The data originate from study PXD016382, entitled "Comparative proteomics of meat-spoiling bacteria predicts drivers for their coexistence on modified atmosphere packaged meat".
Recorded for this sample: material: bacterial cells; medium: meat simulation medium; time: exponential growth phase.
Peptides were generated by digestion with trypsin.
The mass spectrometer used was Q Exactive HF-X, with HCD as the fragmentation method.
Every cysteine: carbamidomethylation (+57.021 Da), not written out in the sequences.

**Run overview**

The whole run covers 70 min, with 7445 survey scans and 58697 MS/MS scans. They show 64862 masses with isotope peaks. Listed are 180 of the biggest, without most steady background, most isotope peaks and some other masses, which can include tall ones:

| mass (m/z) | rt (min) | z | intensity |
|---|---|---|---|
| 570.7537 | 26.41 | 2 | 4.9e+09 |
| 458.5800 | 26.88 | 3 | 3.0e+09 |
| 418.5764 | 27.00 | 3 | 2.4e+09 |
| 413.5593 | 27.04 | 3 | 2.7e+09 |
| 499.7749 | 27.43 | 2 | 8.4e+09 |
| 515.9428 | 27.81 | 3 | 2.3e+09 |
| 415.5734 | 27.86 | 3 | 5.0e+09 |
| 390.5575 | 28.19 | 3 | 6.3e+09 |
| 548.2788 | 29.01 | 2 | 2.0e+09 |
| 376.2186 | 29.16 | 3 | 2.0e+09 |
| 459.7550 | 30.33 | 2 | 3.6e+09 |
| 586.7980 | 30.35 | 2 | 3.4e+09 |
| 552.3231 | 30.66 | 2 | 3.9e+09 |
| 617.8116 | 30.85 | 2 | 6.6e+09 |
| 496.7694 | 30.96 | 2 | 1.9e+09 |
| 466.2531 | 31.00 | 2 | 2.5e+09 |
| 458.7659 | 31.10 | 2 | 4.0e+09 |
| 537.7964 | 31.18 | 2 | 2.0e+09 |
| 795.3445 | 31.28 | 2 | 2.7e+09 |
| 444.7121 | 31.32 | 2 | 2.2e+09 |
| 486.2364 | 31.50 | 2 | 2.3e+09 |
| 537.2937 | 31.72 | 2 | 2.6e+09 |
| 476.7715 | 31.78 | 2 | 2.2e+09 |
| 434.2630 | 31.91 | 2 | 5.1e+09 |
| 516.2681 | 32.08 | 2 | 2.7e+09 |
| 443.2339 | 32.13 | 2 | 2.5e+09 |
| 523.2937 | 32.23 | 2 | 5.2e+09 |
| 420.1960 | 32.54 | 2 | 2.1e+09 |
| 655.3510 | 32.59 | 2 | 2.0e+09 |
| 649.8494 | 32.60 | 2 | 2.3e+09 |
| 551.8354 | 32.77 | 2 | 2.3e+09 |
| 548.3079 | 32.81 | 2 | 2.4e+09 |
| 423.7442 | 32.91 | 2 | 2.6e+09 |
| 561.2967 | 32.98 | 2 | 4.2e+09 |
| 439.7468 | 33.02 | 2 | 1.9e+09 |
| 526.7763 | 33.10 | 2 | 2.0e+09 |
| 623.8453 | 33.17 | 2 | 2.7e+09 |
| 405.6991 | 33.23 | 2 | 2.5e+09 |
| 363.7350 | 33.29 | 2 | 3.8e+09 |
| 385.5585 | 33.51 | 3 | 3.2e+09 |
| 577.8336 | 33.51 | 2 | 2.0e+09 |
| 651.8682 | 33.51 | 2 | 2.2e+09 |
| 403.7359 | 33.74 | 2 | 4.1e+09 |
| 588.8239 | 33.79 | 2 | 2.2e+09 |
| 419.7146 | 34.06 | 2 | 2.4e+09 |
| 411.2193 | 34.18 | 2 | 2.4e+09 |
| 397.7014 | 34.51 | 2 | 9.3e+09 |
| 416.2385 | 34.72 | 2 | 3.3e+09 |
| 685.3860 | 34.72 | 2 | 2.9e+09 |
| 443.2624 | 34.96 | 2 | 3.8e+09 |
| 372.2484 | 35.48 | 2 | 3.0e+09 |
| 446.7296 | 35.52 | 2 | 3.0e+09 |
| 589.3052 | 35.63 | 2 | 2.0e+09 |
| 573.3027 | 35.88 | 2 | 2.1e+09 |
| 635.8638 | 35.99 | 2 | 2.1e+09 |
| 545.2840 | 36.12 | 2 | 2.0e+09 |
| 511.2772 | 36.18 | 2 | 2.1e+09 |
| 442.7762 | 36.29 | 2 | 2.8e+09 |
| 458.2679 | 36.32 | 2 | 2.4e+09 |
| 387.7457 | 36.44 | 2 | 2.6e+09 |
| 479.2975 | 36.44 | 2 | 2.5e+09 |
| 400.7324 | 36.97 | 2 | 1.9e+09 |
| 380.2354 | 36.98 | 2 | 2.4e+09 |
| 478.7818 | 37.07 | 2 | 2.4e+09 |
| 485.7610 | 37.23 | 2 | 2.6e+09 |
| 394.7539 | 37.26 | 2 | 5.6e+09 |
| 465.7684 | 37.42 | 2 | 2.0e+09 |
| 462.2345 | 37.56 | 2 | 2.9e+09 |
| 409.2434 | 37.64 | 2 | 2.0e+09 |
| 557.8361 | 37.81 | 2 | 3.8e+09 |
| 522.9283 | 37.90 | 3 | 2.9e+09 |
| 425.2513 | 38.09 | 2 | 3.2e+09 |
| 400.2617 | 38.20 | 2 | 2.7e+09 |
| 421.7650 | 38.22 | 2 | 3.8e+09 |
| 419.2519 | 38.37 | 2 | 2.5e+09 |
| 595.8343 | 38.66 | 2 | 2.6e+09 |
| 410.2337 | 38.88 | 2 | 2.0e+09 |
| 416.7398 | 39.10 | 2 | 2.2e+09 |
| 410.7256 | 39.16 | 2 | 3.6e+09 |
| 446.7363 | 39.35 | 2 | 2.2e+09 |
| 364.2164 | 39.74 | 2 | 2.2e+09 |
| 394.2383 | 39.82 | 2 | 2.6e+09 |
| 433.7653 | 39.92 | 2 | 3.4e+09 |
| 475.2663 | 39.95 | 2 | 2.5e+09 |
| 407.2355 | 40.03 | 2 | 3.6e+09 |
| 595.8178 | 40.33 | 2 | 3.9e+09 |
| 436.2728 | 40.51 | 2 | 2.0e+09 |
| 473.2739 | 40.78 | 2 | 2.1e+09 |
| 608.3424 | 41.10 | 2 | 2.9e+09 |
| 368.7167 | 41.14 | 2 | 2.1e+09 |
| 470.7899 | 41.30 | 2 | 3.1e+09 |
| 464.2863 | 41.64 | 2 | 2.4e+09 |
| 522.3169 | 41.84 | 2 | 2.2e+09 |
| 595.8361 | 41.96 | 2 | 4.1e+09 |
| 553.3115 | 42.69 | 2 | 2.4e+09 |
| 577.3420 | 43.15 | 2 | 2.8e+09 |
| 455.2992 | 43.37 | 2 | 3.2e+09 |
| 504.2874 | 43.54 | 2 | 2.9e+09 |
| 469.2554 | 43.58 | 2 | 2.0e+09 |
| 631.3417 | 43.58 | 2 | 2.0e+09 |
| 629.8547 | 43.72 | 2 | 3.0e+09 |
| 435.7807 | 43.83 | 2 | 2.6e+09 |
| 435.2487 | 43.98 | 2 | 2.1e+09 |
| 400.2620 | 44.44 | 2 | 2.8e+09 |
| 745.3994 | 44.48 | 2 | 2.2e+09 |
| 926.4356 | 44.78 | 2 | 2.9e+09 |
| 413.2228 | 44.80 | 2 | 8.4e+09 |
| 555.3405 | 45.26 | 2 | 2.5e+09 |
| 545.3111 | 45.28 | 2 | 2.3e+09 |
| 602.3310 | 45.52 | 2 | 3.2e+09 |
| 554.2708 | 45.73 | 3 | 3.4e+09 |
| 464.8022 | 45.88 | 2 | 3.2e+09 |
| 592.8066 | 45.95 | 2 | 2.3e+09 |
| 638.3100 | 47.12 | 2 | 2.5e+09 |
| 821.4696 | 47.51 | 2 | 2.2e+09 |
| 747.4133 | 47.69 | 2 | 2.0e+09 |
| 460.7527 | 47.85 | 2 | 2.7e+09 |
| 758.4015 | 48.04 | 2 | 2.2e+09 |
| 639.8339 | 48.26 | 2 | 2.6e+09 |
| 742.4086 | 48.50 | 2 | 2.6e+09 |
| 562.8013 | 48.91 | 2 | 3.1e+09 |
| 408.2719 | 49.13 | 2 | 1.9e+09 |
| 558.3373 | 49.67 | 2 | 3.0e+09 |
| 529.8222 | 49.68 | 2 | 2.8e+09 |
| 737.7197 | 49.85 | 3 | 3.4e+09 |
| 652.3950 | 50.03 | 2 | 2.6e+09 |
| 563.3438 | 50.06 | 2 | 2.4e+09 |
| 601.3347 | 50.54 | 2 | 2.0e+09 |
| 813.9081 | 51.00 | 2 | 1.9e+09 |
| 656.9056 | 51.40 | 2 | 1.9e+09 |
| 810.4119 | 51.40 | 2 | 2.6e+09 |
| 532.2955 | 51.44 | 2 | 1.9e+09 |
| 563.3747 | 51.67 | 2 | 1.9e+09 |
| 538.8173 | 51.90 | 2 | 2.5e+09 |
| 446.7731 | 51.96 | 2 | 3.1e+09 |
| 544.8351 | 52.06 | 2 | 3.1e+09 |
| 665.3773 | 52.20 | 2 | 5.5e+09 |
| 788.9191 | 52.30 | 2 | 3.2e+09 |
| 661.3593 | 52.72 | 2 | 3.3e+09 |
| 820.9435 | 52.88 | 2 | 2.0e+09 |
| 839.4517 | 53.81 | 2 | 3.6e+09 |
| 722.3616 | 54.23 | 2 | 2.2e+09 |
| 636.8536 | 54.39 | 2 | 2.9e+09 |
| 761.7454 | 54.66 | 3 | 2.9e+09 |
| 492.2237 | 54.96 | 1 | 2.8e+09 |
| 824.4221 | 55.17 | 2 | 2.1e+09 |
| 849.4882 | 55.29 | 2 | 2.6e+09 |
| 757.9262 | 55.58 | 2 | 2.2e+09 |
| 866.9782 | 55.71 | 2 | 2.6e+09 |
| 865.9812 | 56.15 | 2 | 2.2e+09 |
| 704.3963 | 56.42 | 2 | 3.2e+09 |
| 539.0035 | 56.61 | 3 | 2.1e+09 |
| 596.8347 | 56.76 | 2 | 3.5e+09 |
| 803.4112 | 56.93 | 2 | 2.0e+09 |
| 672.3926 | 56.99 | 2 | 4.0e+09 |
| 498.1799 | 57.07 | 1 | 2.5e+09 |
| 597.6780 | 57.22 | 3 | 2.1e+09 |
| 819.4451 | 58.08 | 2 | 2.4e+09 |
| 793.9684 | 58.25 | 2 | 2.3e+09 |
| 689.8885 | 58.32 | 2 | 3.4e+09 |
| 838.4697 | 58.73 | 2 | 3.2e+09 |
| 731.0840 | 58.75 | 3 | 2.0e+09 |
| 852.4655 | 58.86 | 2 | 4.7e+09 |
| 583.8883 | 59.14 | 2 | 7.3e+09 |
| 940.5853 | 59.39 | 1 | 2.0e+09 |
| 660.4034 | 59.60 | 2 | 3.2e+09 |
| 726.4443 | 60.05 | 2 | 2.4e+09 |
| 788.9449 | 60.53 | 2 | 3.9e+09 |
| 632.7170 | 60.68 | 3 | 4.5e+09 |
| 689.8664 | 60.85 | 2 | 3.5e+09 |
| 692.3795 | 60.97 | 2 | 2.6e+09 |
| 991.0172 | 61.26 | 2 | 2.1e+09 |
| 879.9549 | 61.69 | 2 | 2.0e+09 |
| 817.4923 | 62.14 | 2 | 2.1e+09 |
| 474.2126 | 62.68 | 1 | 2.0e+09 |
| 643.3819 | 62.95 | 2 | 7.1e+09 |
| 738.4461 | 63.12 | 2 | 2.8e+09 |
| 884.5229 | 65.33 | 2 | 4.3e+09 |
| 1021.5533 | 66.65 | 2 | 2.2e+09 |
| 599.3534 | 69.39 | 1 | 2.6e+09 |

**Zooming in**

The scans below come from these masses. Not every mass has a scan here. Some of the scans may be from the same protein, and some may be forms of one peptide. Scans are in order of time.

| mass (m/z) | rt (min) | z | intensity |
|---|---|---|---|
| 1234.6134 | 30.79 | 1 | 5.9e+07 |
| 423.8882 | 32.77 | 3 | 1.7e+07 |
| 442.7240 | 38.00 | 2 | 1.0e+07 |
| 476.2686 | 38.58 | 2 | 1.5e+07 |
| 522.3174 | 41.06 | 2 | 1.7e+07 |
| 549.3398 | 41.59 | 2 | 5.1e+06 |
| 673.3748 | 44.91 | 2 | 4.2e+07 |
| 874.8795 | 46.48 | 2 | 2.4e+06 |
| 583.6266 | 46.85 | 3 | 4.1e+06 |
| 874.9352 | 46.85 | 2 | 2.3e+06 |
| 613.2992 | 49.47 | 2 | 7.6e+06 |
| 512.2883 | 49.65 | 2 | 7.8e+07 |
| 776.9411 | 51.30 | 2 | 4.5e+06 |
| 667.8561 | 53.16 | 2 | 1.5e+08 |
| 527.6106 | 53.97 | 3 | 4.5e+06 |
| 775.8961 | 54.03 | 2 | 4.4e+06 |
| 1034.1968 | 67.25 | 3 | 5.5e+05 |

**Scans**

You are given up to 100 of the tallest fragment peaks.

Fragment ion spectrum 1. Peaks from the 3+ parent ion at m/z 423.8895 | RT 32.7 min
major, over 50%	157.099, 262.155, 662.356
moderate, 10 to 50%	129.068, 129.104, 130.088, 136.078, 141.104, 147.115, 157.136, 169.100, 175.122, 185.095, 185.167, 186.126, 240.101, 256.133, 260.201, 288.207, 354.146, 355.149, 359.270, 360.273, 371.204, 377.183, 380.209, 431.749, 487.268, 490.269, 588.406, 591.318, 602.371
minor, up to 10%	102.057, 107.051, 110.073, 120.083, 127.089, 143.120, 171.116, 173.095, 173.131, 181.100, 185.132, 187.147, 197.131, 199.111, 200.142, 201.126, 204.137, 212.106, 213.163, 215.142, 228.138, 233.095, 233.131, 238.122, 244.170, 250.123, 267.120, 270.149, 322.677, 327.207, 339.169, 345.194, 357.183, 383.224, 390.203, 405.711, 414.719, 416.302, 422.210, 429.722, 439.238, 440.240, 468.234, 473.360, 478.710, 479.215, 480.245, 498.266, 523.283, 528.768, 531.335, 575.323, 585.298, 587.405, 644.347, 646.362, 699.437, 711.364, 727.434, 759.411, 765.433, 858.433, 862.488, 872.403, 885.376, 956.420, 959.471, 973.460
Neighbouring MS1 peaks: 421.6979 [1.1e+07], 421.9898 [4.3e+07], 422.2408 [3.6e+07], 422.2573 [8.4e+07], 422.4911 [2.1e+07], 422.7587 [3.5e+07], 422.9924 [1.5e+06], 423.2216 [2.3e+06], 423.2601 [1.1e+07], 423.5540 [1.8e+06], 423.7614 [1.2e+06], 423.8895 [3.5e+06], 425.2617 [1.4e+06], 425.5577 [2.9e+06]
Fragment annotation:
175.122 → y1 +R
288.207 → y2 +I
416.302 → y3 +K
531.335 → y4 +D
602.371 → y5 +A
765.433 → y6 +Y
383.224 → y6^2+
862.488 → y7 +P
431.749 → y7^2+
200.142 → y3-NH3^2+
487.268 → y8-H2O^2+
250.123 → a2
102.057 → imm. E
136.078 → imm. Y
Likeliest peptide: NYEPYADKIR at M+1
Conf.: 0.90
Source protein: ATP synthase gamma chain (atpG, A0A1D2LG36)

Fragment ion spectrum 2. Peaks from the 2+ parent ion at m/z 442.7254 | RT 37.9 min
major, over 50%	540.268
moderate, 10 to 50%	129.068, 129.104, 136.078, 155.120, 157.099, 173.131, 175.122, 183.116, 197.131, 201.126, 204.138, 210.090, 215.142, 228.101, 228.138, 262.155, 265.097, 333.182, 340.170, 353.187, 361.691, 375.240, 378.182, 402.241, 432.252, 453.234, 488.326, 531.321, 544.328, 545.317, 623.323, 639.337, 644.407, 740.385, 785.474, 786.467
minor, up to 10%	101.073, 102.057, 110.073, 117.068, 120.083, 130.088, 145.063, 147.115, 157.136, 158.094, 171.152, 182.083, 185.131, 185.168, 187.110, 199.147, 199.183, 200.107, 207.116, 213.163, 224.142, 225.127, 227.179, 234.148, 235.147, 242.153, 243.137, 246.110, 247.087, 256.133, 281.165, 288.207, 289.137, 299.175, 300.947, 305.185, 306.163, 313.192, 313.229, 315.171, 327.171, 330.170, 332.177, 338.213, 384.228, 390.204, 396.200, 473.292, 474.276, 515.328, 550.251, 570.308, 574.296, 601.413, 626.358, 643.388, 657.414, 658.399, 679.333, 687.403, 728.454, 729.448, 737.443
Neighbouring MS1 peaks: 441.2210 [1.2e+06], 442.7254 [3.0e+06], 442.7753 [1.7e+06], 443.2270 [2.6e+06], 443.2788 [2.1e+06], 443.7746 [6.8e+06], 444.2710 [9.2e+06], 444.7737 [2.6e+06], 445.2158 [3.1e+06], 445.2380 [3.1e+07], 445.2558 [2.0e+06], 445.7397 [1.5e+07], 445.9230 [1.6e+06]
Fragment annotation:
175.122 → y1 +R
306.163 → y2 +M
453.234 → y3 +F
540.268 → y4 +S
639.337 → y5 +V
740.385 → y6 +T
145.063 → b2 +GS
246.110 → b3 +T
158.094 → y1-NH3
289.137 → y2-NH3
361.691 → y6-H2O^2+
228.101 → b3-H2O
327.171 → b4-H2O
117.068 → a2
120.083 → imm. F
Likeliest peptide: GSTVSFMR
Conf.: 0.99
Source protein: Dihydrofolate synthase/folylpolyglutamate synthase (folC, A0A2X0R2X6)

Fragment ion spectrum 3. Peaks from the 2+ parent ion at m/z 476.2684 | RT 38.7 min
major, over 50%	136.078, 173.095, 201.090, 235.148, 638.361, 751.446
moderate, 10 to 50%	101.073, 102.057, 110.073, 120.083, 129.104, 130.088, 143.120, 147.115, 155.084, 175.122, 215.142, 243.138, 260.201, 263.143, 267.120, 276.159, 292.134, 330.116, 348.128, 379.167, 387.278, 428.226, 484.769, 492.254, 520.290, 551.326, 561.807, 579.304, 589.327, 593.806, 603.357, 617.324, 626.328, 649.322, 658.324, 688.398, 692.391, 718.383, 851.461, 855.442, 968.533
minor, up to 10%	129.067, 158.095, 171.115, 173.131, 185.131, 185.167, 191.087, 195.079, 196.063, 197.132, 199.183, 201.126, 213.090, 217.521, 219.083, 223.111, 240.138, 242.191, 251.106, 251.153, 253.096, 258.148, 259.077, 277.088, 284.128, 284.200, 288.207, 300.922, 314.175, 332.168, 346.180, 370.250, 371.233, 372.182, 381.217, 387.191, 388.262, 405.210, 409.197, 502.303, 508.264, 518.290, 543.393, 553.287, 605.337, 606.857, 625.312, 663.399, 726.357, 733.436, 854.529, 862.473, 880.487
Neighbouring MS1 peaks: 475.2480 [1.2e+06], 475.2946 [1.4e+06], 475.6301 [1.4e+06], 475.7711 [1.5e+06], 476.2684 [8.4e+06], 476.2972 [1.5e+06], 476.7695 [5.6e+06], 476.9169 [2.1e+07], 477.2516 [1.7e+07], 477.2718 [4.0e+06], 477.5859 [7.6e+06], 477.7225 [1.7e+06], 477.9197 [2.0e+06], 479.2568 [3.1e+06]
Fragment annotation:
147.115 → y1 +K
260.201 → y2 +L
388.262 → y3 +Q
551.326 → y4 +Y
638.361 → y5 +S
751.446 → y6 +L
880.487 → y7 +E
201.090 → b2 +AE
314.175 → b3 +L
129.104 → y1-H2O
130.088 → y1-NH3
242.191 → y2-H2O
370.250 → y3-H2O
371.233 → y3-NH3
733.436 → y6-H2O
862.473 → y7-H2O
173.095 → a2
379.167 → int. SYQ
492.254 → int. LSYQ
101.073 → imm. Q
102.057 → imm. E
136.078 → imm. Y
Likeliest peptide: AELSYQLK
Conf.: 0.99
Source protein: Alpha/beta hydrolase (CNY62_04730, A0A1D2LPD7)
Likely interfering peptide: IEM[Oxidation]ALHDTDVLR, 3+, precursor 476.92. Ions: y1 175.122, b2 243.138, y2 288.207, y3 387.278, y4 502.303, y5 603.357, y6 718.383, y7 855.442, y8 968.533

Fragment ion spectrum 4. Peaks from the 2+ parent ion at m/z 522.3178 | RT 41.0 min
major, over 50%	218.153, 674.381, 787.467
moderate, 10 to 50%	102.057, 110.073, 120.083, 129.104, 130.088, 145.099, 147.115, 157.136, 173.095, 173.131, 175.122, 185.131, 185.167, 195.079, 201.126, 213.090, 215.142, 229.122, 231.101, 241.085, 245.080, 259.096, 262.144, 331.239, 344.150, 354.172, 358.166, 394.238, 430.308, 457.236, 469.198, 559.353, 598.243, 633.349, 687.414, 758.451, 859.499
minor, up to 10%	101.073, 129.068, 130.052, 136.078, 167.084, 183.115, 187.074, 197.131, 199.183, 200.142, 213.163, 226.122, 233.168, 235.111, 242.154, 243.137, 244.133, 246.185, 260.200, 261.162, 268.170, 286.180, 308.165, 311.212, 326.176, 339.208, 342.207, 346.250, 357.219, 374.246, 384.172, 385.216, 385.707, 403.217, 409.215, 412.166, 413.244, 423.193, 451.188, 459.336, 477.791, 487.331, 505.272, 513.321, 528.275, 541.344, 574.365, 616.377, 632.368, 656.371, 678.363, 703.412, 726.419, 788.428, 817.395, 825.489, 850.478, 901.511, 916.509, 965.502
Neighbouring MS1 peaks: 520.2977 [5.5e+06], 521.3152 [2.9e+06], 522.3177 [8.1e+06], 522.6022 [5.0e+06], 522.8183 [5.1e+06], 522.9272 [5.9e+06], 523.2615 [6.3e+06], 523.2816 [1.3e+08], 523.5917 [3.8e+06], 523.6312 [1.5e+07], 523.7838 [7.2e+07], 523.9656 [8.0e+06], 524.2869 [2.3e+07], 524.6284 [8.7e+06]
Fragment annotation:
147.115 → y1 +K
246.185 → y2 +V
374.246 → y3 +Q
487.331 → y4 +L
616.377 → y5 +E
687.414 → y6 +A
758.451 → y7 +A
859.499 → y8 +T
185.131 → b2 +AL
286.180 → b3 +T
357.219 → b4 +A
129.104 → y1-H2O
130.088 → y1-NH3
477.791 → y9-H2O^2+
268.170 → b3-H2O
339.208 → b4-H2O
157.136 → a2
101.073 → imm. Q
102.057 → imm. E
Likeliest peptide: ALTAAELQVK
Conf.: 0.99
Source protein: Dihydrofolate synthase/folylpolyglutamate synthase (folC, A0A2X0R2X6)
Likely interfering peptide: TALEGEDFEDIKAK, 3+, precursor 522.60. Ions: b2 173.095, y2 218.153, y3 346.250, y4 459.336, y5 574.365, y6 703.412, y7 850.478, y8 965.502

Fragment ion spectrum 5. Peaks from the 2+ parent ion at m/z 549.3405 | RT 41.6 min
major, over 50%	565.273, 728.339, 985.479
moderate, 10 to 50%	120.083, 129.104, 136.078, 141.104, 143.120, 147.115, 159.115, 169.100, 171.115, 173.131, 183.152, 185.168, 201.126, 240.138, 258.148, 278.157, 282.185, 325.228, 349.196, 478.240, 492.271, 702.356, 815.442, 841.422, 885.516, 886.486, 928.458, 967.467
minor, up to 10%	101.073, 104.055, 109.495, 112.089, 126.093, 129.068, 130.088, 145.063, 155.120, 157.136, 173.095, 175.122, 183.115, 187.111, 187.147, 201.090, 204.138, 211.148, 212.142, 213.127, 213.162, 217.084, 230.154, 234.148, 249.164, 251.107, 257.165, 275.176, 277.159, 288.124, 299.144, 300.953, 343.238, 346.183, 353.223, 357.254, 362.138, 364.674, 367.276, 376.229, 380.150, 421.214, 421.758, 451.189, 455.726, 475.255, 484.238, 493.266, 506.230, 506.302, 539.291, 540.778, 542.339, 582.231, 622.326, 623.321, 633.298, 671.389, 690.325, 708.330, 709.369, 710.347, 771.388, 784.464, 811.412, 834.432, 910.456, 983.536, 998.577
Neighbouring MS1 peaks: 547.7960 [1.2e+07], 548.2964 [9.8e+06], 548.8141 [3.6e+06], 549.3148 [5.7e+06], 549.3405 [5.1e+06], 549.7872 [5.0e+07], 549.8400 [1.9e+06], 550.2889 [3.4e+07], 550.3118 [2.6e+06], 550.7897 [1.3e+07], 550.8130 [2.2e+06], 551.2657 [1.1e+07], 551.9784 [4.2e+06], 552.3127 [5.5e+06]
Fragment annotation:
147.115 → y1 +K
357.254 → y3 +PL
542.339 → y5 +GQ
784.464 → y7 +IE
885.516 → y8 +T
213.162 → b2 +IV
129.104 → y1-H2O
130.088 → y1-NH3
185.168 → a2
101.073 → imm. Q
Likeliest peptide: IVTIEGQPLK
Conf.: 0.90
Source protein: DNA-binding response regulator (BTBSAS_10264, A0A1D2K8N0)
Likely interfering peptide: LGSLYSEAMK, 2+, precursor 549.79. Ions: b2 171.115, b3 258.148, y2 278.157, y3 349.196, y4 478.240, y5 565.273, y6 728.339, y7 841.422, y8 928.458, y9 985.479

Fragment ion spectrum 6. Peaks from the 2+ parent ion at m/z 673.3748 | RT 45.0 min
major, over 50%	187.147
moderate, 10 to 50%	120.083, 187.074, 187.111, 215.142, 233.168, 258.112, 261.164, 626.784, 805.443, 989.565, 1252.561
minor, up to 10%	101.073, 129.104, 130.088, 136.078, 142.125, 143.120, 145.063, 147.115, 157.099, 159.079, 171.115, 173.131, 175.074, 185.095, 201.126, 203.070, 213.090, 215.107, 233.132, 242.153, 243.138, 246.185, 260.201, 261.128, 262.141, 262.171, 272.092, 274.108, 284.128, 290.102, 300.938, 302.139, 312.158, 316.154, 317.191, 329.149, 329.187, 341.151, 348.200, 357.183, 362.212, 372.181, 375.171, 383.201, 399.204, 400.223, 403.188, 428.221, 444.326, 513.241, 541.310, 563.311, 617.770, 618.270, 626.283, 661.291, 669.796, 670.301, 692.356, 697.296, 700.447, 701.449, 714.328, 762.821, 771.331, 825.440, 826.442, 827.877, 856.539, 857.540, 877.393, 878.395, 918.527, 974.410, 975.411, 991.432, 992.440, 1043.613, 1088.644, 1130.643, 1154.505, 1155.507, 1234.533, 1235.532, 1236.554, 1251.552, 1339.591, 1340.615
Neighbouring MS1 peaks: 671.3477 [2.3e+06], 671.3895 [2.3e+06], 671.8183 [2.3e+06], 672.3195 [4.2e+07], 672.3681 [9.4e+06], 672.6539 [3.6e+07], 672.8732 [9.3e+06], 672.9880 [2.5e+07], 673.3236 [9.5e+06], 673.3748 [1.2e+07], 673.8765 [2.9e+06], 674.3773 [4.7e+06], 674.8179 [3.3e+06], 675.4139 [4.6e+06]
Fragment annotation:
147.115 → y1 +K
246.185 → y2 +V
563.311 → y5 +TTD
692.356 → y6 +E
805.443 → y7 +I
918.527 → y8 +I
989.565 → y9 +A
1088.644 → y10 +V
187.074 → b2 +GE
258.112 → b3 +A
357.183 → b4 +V
428.221 → b5 +A
541.310 → b6 +I
129.104 → y1-H2O
130.088 → y1-NH3
159.079 → a2
329.187 → a4
400.223 → a5
Likeliest peptide: GEAVAIIETTDVK
Conf.: 0.99
Source protein: ASCH domain-containing protein (BTBSAS_40109, A0A1D2KMH0)

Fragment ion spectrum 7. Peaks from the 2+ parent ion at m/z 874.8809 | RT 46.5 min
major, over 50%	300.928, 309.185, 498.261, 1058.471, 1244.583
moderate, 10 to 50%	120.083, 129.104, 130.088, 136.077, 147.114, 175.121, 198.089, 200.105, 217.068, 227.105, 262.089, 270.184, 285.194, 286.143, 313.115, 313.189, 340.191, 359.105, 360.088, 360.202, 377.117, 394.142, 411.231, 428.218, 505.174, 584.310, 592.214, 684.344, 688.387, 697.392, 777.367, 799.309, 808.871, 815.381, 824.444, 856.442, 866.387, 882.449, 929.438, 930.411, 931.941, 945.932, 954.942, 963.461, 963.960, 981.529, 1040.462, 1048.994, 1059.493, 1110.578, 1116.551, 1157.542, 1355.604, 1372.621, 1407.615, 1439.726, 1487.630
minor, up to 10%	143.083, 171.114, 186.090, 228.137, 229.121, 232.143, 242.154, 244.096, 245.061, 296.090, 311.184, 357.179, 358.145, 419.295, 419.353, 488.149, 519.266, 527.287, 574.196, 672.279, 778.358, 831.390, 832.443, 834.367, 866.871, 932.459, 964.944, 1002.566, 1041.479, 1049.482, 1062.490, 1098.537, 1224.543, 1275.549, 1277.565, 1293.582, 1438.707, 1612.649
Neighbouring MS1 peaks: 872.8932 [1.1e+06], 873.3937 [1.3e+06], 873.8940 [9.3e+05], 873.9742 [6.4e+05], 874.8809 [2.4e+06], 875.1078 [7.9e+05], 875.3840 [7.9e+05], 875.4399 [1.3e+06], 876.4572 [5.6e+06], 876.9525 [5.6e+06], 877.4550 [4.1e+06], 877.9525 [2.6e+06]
Fragment annotation:
147.114 → y1 +K
411.231 → y3 +TY
498.261 → y4 +S
684.344 → y5 +W
815.381 → y6 +M
929.438 → y7 +N
1058.471 → y8 +E
1157.542 → y9 +V
1244.583 → y10 +S
1372.621 → y11 +Q
1487.630 → y12 +D
262.089 → b2 +M[Oxidation]N
377.117 → b3 +D
505.174 → b4 +Q
592.214 → b5 +S
129.104 → y1-H2O
130.088 → y1-NH3
1040.462 → y8-H2O
1355.604 → y11-NH3
198.089 → b2-CH4SO
245.061 → b2-NH3
313.115 → b3-CH4SO
359.105 → b3-H2O
360.088 → b3-NH3
488.149 → b4-NH3
574.196 → b5-H2O
136.077 → imm. Y
Likeliest peptide: M[Oxidation]NDQSVENMWSTYK
Conf.: 0.99
Source protein: ASCH domain-containing protein (BTBSAS_40109, A0A1D2KMH0)
Likely interfering peptide: AAGLDVGLPEGQM[Oxidation]GNSEVGHTNIGAGR, 3+, precursor 875.10. Ions: b2 143.083, y1 175.121, b3 200.105, y2 232.143, b4 313.189, y4 360.202, b5 428.218, b6 527.287, b7 584.310, b8 697.392, y10 981.529, y11 1110.578

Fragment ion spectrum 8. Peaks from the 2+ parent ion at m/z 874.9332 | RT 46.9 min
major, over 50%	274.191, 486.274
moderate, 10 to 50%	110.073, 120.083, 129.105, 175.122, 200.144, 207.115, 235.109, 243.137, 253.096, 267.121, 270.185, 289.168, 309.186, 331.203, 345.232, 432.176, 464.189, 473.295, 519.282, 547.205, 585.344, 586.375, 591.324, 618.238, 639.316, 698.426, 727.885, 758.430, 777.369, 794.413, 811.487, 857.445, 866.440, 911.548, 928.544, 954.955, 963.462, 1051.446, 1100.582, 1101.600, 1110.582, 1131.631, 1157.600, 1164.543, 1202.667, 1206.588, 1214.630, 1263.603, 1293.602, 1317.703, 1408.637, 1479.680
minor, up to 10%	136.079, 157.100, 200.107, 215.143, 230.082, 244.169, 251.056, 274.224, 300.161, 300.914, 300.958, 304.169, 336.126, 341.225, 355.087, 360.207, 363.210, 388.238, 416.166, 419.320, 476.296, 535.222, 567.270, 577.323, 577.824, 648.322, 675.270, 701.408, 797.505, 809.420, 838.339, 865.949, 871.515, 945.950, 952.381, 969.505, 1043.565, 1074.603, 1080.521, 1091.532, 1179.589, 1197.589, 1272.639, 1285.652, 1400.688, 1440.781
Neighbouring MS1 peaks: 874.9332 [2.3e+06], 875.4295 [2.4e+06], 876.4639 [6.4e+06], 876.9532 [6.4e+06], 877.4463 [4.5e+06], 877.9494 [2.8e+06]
Fragment annotation:
175.122 → y1 +R
274.191 → y2 +V
486.274 → y4 +PD
585.344 → y5 +V
698.426 → y6 +L
797.505 → y7 +V
911.548 → y8 +N
1074.603 → y9 +Y
1131.631 → y10 +G
1202.667 → y11 +A
1317.703 → y12 +D
727.885 → y13^2+ +H
809.420 → y14^2+ +Y
432.176 → b3 +MYH
547.205 → b4 +D
618.238 → b5 +A
675.270 → b6 +G
838.339 → b7 +Y
952.381 → b8 +N
1051.446 → b9 +V
1263.603 → b11 +LV
267.121 → a2
416.166 → int. YHD
110.073 → imm. H
136.079 → imm. Y
Likeliest peptide: MYHDAGYNVLVPDVR
Conf.: 0.90
Source protein: Alpha/beta hydrolase (CNY62_04730, A0A1D2LPD7)

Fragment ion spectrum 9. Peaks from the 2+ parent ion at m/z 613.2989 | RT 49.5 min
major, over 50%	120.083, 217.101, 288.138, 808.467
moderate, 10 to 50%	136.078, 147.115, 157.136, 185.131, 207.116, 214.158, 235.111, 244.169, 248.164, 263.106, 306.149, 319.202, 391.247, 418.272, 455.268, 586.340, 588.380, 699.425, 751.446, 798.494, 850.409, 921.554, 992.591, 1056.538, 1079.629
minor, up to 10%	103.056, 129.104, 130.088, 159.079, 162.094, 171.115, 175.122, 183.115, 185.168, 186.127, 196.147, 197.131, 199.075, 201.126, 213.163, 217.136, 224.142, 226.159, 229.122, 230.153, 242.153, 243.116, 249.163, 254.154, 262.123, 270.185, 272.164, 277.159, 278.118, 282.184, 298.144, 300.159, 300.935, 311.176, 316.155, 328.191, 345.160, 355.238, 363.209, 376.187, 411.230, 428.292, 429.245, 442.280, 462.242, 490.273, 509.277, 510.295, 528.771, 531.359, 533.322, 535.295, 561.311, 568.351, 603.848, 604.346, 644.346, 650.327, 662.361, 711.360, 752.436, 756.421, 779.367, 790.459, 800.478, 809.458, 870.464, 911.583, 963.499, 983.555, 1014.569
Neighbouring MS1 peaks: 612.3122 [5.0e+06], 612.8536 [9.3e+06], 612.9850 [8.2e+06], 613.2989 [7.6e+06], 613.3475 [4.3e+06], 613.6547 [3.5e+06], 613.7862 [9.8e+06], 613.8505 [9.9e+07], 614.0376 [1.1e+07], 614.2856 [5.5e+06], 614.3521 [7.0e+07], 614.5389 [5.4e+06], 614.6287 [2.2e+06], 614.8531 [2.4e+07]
Fragment annotation:
147.115 → y1 +K
248.164 → y2 +T
535.295 → y5 +MGV
650.327 → y6 +D
779.367 → y7 +E
850.409 → y8 +A
963.499 → y9 +L
263.106 → b2 +DF
376.187 → b3 +L
129.104 → y1-H2O
130.088 → y1-NH3
230.153 → y2-H2O
235.111 → a2
120.083 → imm. F
Likeliest peptide: DFLAEDMGVTK
Conf.: 0.99
Source protein: Alpha/beta hydrolase (CNY62_04730, A0A1D2LPD7)

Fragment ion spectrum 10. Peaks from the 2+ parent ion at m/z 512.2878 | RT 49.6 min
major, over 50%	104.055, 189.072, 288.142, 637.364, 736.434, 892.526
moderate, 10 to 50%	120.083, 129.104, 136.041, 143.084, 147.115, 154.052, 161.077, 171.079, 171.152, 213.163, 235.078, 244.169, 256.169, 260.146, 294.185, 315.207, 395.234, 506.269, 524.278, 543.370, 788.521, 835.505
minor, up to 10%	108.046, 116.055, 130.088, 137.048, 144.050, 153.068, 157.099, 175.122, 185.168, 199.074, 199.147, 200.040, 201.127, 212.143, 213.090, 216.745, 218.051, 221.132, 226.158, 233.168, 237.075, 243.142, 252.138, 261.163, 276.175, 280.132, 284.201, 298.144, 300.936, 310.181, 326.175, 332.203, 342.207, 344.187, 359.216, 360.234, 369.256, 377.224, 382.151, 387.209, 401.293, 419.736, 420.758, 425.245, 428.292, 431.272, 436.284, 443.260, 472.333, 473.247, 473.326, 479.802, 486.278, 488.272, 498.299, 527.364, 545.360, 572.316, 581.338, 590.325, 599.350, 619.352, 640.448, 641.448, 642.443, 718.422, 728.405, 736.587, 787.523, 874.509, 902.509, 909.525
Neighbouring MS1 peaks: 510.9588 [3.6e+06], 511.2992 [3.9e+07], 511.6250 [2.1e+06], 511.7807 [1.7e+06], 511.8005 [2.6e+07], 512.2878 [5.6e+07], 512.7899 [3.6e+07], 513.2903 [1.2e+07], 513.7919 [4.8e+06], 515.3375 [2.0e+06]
Fragment annotation:
147.115 → y1 +K
294.185 → y2 +F
395.234 → y3 +T
524.278 → y4 +E
637.364 → y5 +L
736.434 → y6 +V
835.505 → y7 +V
892.526 → y8 +G
189.072 → b2 +MG
288.142 → b3 +V
387.209 → b4 +V
129.104 → y1-H2O
130.088 → y1-NH3
276.175 → y2-H2O
377.224 → y3-H2O
506.269 → y4-H2O
619.352 → y5-H2O
310.181 → y5-H2O^2+
718.422 → y6-H2O
874.509 → y8-H2O
161.077 → a2
260.146 → a3
359.216 → a4
157.099 → int. GV
171.152 → int. VV-CO
185.168 → int. VL-CO
199.147 → int. VV
213.163 → int. VL
256.169 → int. GVV
326.175 → int. LET-H2O
342.207 → int. VLE
344.187 → int. LET
369.256 → int. GVVL
104.055 → imm. M
120.083 → imm. F
Likeliest peptide: MGVVLETFK
Conf.: 0.99
Source protein: ASCH domain-containing protein (BTBSAS_40109, A0A1D2KMH0)
Likely interfering peptide: SM[Oxidation]FLVLAPK, 2+, precursor 511.30. Ions: b2 235.078, y2 244.169, y3 315.207, b3 382.151, y4 428.292, y5 527.364, y6 640.448, y7 787.523

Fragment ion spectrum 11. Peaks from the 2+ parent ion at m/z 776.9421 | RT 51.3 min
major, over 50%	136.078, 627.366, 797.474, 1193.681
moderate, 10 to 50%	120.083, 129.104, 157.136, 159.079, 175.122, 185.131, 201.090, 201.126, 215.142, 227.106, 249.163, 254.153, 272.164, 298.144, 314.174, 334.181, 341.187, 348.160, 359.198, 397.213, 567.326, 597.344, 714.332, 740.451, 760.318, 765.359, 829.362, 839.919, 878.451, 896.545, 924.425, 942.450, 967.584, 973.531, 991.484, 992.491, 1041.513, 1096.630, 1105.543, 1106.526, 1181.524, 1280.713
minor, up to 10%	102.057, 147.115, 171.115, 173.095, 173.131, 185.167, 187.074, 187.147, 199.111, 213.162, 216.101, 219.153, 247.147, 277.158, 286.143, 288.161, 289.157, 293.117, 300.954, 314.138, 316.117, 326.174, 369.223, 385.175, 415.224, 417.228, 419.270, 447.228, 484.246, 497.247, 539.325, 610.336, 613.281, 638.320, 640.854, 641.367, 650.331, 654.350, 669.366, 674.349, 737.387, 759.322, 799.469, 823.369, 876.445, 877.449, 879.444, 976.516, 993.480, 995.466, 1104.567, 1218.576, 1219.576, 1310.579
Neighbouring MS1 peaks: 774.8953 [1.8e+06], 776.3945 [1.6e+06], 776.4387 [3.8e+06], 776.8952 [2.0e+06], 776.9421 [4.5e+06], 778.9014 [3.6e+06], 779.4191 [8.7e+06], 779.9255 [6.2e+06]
Fragment annotation:
175.122 → y1 +R
417.228 → y4 +GGQ
627.366 → y6 +PL
740.451 → y7 +L
797.474 → y8 +G
896.545 → y9 +V
967.584 → y10 +A
1096.630 → y11 +E
1193.681 → y12 +P
597.344 → y12^2+
1280.713 → y13 +S
159.079 → b2 +AS
272.164 → b3 +L
359.198 → b4 +S
610.336 → y6-NH3
254.153 → b3-H2O
341.187 → b4-H2O
638.320 → b7-H2O
737.387 → b8-H2O
288.161 → int. SLS
298.144 → int. PEA
314.138 → int. SPE
385.175 → int. SPEA
397.213 → int. PEAV
567.326 → int. PEAVGL
102.057 → imm. E
Likeliest peptide: ASLSPEAVGLPLGGQR at M+1
Conf.: 0.99
Source protein: Transcriptional regulator (BTBSAS_50111, A0A1D2LMG2)

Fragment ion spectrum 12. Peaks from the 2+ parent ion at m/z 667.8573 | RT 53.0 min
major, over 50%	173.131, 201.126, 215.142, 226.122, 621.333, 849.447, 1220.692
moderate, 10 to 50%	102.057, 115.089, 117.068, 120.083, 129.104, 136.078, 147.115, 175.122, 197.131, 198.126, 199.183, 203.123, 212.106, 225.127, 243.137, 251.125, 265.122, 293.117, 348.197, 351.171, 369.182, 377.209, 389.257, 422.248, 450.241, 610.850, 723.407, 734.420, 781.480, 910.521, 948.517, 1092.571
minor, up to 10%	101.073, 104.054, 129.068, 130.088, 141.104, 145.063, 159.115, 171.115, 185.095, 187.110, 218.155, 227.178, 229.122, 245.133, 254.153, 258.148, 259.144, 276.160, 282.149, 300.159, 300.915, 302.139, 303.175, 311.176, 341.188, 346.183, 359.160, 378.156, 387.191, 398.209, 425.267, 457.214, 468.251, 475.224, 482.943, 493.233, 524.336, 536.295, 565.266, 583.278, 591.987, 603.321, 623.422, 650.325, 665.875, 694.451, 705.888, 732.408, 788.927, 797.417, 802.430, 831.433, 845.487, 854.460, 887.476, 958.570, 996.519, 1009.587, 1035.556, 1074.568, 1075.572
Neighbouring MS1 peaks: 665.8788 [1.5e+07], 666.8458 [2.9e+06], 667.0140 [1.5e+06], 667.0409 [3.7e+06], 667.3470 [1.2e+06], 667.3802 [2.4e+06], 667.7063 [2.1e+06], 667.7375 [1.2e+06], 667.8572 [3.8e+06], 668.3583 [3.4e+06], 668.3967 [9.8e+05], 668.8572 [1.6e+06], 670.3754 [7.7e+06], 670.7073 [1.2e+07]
Fragment annotation:
147.115 → y1 +K
276.160 → y2 +E
377.209 → y3 +T
621.333 → y5 +PF
734.420 → y6 +L
849.447 → y7 +D
948.517 → y8 +V
1035.556 → y9 +S
1092.571 → y10 +G
243.137 → b2 +EL
300.159 → b3 +G
387.191 → b4 +S
129.104 → y1-H2O
130.088 → y1-NH3
258.148 → y2-H2O
603.321 → y5-H2O
831.433 → y7-H2O
1074.568 → y10-H2O
225.127 → b2-H2O
282.149 → b3-H2O
369.182 → b4-H2O
468.251 → b5-H2O
583.278 → b6-H2O
102.057 → a1
215.142 → a2
302.139 → int. SVD
346.183 → int. PFT
359.160 → int. GSVD
475.224 → int. PFTE
120.083 → imm. F
1075.572 → y10-H2O iso1
Likeliest peptide: ELGSVDLPFTEK
Conf.: 0.99
Source protein: ASCH domain-containing protein (BTBSAS_40109, A0A1D2KMH0)

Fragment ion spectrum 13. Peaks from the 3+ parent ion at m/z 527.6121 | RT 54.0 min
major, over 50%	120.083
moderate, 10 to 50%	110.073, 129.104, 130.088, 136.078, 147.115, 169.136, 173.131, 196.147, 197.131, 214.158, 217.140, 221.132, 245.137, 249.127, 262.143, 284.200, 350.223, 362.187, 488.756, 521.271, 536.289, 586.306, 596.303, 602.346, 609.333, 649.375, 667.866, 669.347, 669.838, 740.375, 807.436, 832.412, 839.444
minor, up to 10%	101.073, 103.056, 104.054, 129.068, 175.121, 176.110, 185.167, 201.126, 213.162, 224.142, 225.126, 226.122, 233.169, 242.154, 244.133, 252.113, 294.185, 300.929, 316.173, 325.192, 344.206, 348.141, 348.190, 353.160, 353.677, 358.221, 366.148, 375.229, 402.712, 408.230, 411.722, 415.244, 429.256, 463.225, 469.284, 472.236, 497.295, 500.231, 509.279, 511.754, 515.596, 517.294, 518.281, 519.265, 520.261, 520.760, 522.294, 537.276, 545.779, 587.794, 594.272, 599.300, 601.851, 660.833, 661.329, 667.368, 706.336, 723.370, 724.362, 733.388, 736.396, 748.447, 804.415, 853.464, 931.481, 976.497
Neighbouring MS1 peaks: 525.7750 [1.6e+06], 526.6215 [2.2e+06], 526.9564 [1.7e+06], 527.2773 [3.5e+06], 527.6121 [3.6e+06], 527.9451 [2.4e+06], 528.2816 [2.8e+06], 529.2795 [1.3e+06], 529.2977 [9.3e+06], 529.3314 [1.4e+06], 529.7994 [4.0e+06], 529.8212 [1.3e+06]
Fragment annotation:
147.115 → y1 +K
262.143 → y2 +D
375.229 → y3 +L
609.333 → y5 +SF
740.375 → y6 +M
839.444 → y7 +V
976.497 → y8 +H
488.756 → y8^2+
545.779 → y9^2+ +N
596.303 → y10^2+ +T
669.838 → y11^2+ +F
242.154 → b2 +QL
129.104 → y1-H2O
130.088 → y1-NH3
244.133 → y2-H2O
587.794 → y10-NH3^2+
660.833 → y11-H2O^2+
661.329 → y11-NH3^2+
224.142 → b2-H2O
225.126 → b2-NH3
586.306 → b5-H2O
723.370 → b6-H2O
362.187 → b6-H2O^2+
411.722 → b7-H2O^2+
520.760 → b9-H2O^2+
101.073 → a1
214.158 → a2
521.271 → precursor-H2O^3+
221.132 → int. FT-CO
249.127 → int. FT
252.113 → int. NH
353.160 → int. TNH
463.225 → int. SFLD
500.231 → int. FTNH
104.054 → imm. M
110.073 → imm. H
120.083 → imm. F
Likeliest peptide: QLFTNHVMSFLDK at M+1
Conf.: 0.99
Source protein: Alpha/beta hydrolase (CNY62_04730, A0A1D2LPD7)

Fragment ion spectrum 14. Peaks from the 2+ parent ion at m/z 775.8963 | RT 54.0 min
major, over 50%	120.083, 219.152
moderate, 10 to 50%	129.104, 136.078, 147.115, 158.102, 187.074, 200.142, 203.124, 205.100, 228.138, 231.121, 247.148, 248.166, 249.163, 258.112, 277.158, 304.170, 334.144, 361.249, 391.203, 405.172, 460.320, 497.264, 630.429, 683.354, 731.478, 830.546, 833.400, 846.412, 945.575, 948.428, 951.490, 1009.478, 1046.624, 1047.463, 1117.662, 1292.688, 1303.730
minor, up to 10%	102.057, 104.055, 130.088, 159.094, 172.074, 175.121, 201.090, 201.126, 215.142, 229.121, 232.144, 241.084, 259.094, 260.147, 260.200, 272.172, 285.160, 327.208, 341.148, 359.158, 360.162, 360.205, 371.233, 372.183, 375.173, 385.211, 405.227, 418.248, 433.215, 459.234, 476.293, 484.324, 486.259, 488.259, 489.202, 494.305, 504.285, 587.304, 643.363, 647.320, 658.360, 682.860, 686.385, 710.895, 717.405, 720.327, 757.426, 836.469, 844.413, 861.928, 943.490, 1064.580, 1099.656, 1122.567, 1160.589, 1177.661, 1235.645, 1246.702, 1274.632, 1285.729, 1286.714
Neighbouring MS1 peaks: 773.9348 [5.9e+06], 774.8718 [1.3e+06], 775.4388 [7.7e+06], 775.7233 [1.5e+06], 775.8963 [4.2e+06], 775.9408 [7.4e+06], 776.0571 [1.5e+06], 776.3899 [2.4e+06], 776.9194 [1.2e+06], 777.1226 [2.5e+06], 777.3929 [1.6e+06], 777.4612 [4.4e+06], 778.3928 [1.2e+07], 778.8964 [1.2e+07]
Fragment annotation:
175.121 → y1 +R
418.248 → y4 +AAT
647.320 → y6 +ND
833.400 → y7 +W
948.428 → y8 +D
1160.589 → y10 +IV
1274.632 → y11 +N
277.158 → b2 +YL
391.203 → b3 +N
504.285 → b4 +I
249.163 → a2
476.293 → a4
136.078 → imm. Y
159.094 → imm. W
Likeliest peptide: YLNIVDWNDAATR
Conf.: 0.90
Source protein: Transcriptional regulator (BTBSAS_50111, A0A1D2LMG2)
Likely interfering peptide: VFGEATDVTGIVLTK, 2+, precursor 775.44. Ions: y1 147.115, b2 247.148, y2 248.166, b3 304.170, y3 361.249, b4 433.215, y4 460.320, y6 630.429, b7 720.327, y7 731.478, y8 830.546, y9 945.575, y10 1046.624, y11 1117.662, y12 1246.702, y13 1303.730

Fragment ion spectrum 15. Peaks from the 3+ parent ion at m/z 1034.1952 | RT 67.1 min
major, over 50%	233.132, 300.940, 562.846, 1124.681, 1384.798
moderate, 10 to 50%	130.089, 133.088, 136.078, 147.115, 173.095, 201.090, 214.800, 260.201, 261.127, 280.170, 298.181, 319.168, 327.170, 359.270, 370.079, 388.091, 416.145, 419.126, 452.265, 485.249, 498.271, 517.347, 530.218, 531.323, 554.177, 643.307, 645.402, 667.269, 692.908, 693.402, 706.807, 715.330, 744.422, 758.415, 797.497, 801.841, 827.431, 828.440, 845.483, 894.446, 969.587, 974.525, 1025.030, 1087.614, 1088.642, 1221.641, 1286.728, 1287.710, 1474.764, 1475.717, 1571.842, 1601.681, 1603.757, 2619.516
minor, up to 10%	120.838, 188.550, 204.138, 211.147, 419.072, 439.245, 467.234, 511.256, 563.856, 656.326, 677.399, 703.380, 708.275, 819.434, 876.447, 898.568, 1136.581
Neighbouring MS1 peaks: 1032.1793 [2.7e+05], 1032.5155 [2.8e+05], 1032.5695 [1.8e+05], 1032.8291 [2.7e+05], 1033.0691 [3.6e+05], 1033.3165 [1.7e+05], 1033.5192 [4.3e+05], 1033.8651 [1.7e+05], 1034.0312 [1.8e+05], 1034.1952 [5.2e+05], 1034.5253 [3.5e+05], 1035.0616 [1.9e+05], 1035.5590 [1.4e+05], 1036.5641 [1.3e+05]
Fragment annotation:
147.115 → y1 +K
204.138 → y2 +G
319.168 → y3 +D
531.323 → y5 +IV
744.422 → y7 +NV
1124.681 → y11
562.846 → y11^2+
1384.798 → y13 +PY
692.908 → y13^2+
173.095 → b2 +TA
894.446 → b9
1601.681 → b15
130.089 → y1-NH3
327.170 → b4-H2O
485.249 → b6-H2O
416.145 → int. DDNA
136.078 → imm. Y
Likeliest peptide: TATASAYDLYEDDNALPYPGLLNVIVDGK at M+2
Conf.: 0.85
Source protein: ASCH domain-containing protein (BTBSAS_40109, A0A1D2KMH0)

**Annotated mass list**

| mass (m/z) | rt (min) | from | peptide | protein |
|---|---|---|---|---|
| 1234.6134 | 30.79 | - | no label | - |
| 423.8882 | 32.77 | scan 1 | NYEPYADKIR at M+1 | atpG |
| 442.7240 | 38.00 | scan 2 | GSTVSFMR | folC |
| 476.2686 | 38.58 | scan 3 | AELSYQLK | Alpha/beta hydrolase (A0A1D2LPD7) |
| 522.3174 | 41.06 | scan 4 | ALTAAELQVK | folC |
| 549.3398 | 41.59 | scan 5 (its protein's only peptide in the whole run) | IVTIEGQPLK | DNA-binding response regulator (A0A1D2K8N0) (rests on one peptide) |
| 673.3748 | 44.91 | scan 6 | GEAVAIIETTDVK | ASCH domain-containing protein (A0A1D2KMH0) |
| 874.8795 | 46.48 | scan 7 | M[Oxidation]NDQSVENMWSTYK | ASCH domain-containing protein (A0A1D2KMH0) |
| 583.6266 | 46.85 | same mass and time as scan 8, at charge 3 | MYHDAGYNVLVPDVR | Alpha/beta hydrolase (A0A1D2LPD7) |
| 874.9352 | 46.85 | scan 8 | MYHDAGYNVLVPDVR | Alpha/beta hydrolase (A0A1D2LPD7) |
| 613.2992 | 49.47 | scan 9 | DFLAEDMGVTK | Alpha/beta hydrolase (A0A1D2LPD7) |
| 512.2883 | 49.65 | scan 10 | MGVVLETFK | ASCH domain-containing protein (A0A1D2KMH0) |
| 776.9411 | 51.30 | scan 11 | ASLSPEAVGLPLGGQR at M+1 | Transcriptional regulator (A0A1D2LMG2) |
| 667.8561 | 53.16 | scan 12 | ELGSVDLPFTEK | ASCH domain-containing protein (A0A1D2KMH0) |
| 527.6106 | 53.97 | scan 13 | QLFTNHVMSFLDK at M+1 | Alpha/beta hydrolase (A0A1D2LPD7) |
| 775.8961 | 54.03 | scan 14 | YLNIVDWNDAATR | Transcriptional regulator (A0A1D2LMG2) |
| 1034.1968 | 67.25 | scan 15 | TATASAYDLYEDDNALPYPGLLNVIVDGK at M+2 | ASCH domain-containing protein (A0A1D2KMH0) |

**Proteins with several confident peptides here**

- Scans 2 and 4: 2 peptides of Dihydrofolate synthase/folylpolyglutamate synthase (folC, A0A2X0R2X6). These scans cover residues 53-60 and 371-380 of its 435 residues.
- Scans 3, 8, 9 and 13: 4 peptides of Alpha/beta hydrolase (CNY62_04730, A0A1D2LPD7). These scans cover residues 38-48, 112-126, 201-208 and 296-308 of its 311 residues.
- Scans 6, 7, 10, 12 and 15: 5 peptides of ASCH domain-containing protein (BTBSAS_40109, A0A1D2KMH0). These scans cover residues 1-14, 49-90 and 126-146 of its 150 residues.
- Scans 11 and 14: 2 peptides of Transcriptional regulator (BTBSAS_50111, A0A1D2LMG2). These scans cover residues 19-34 and 133-145 of its 270 residues.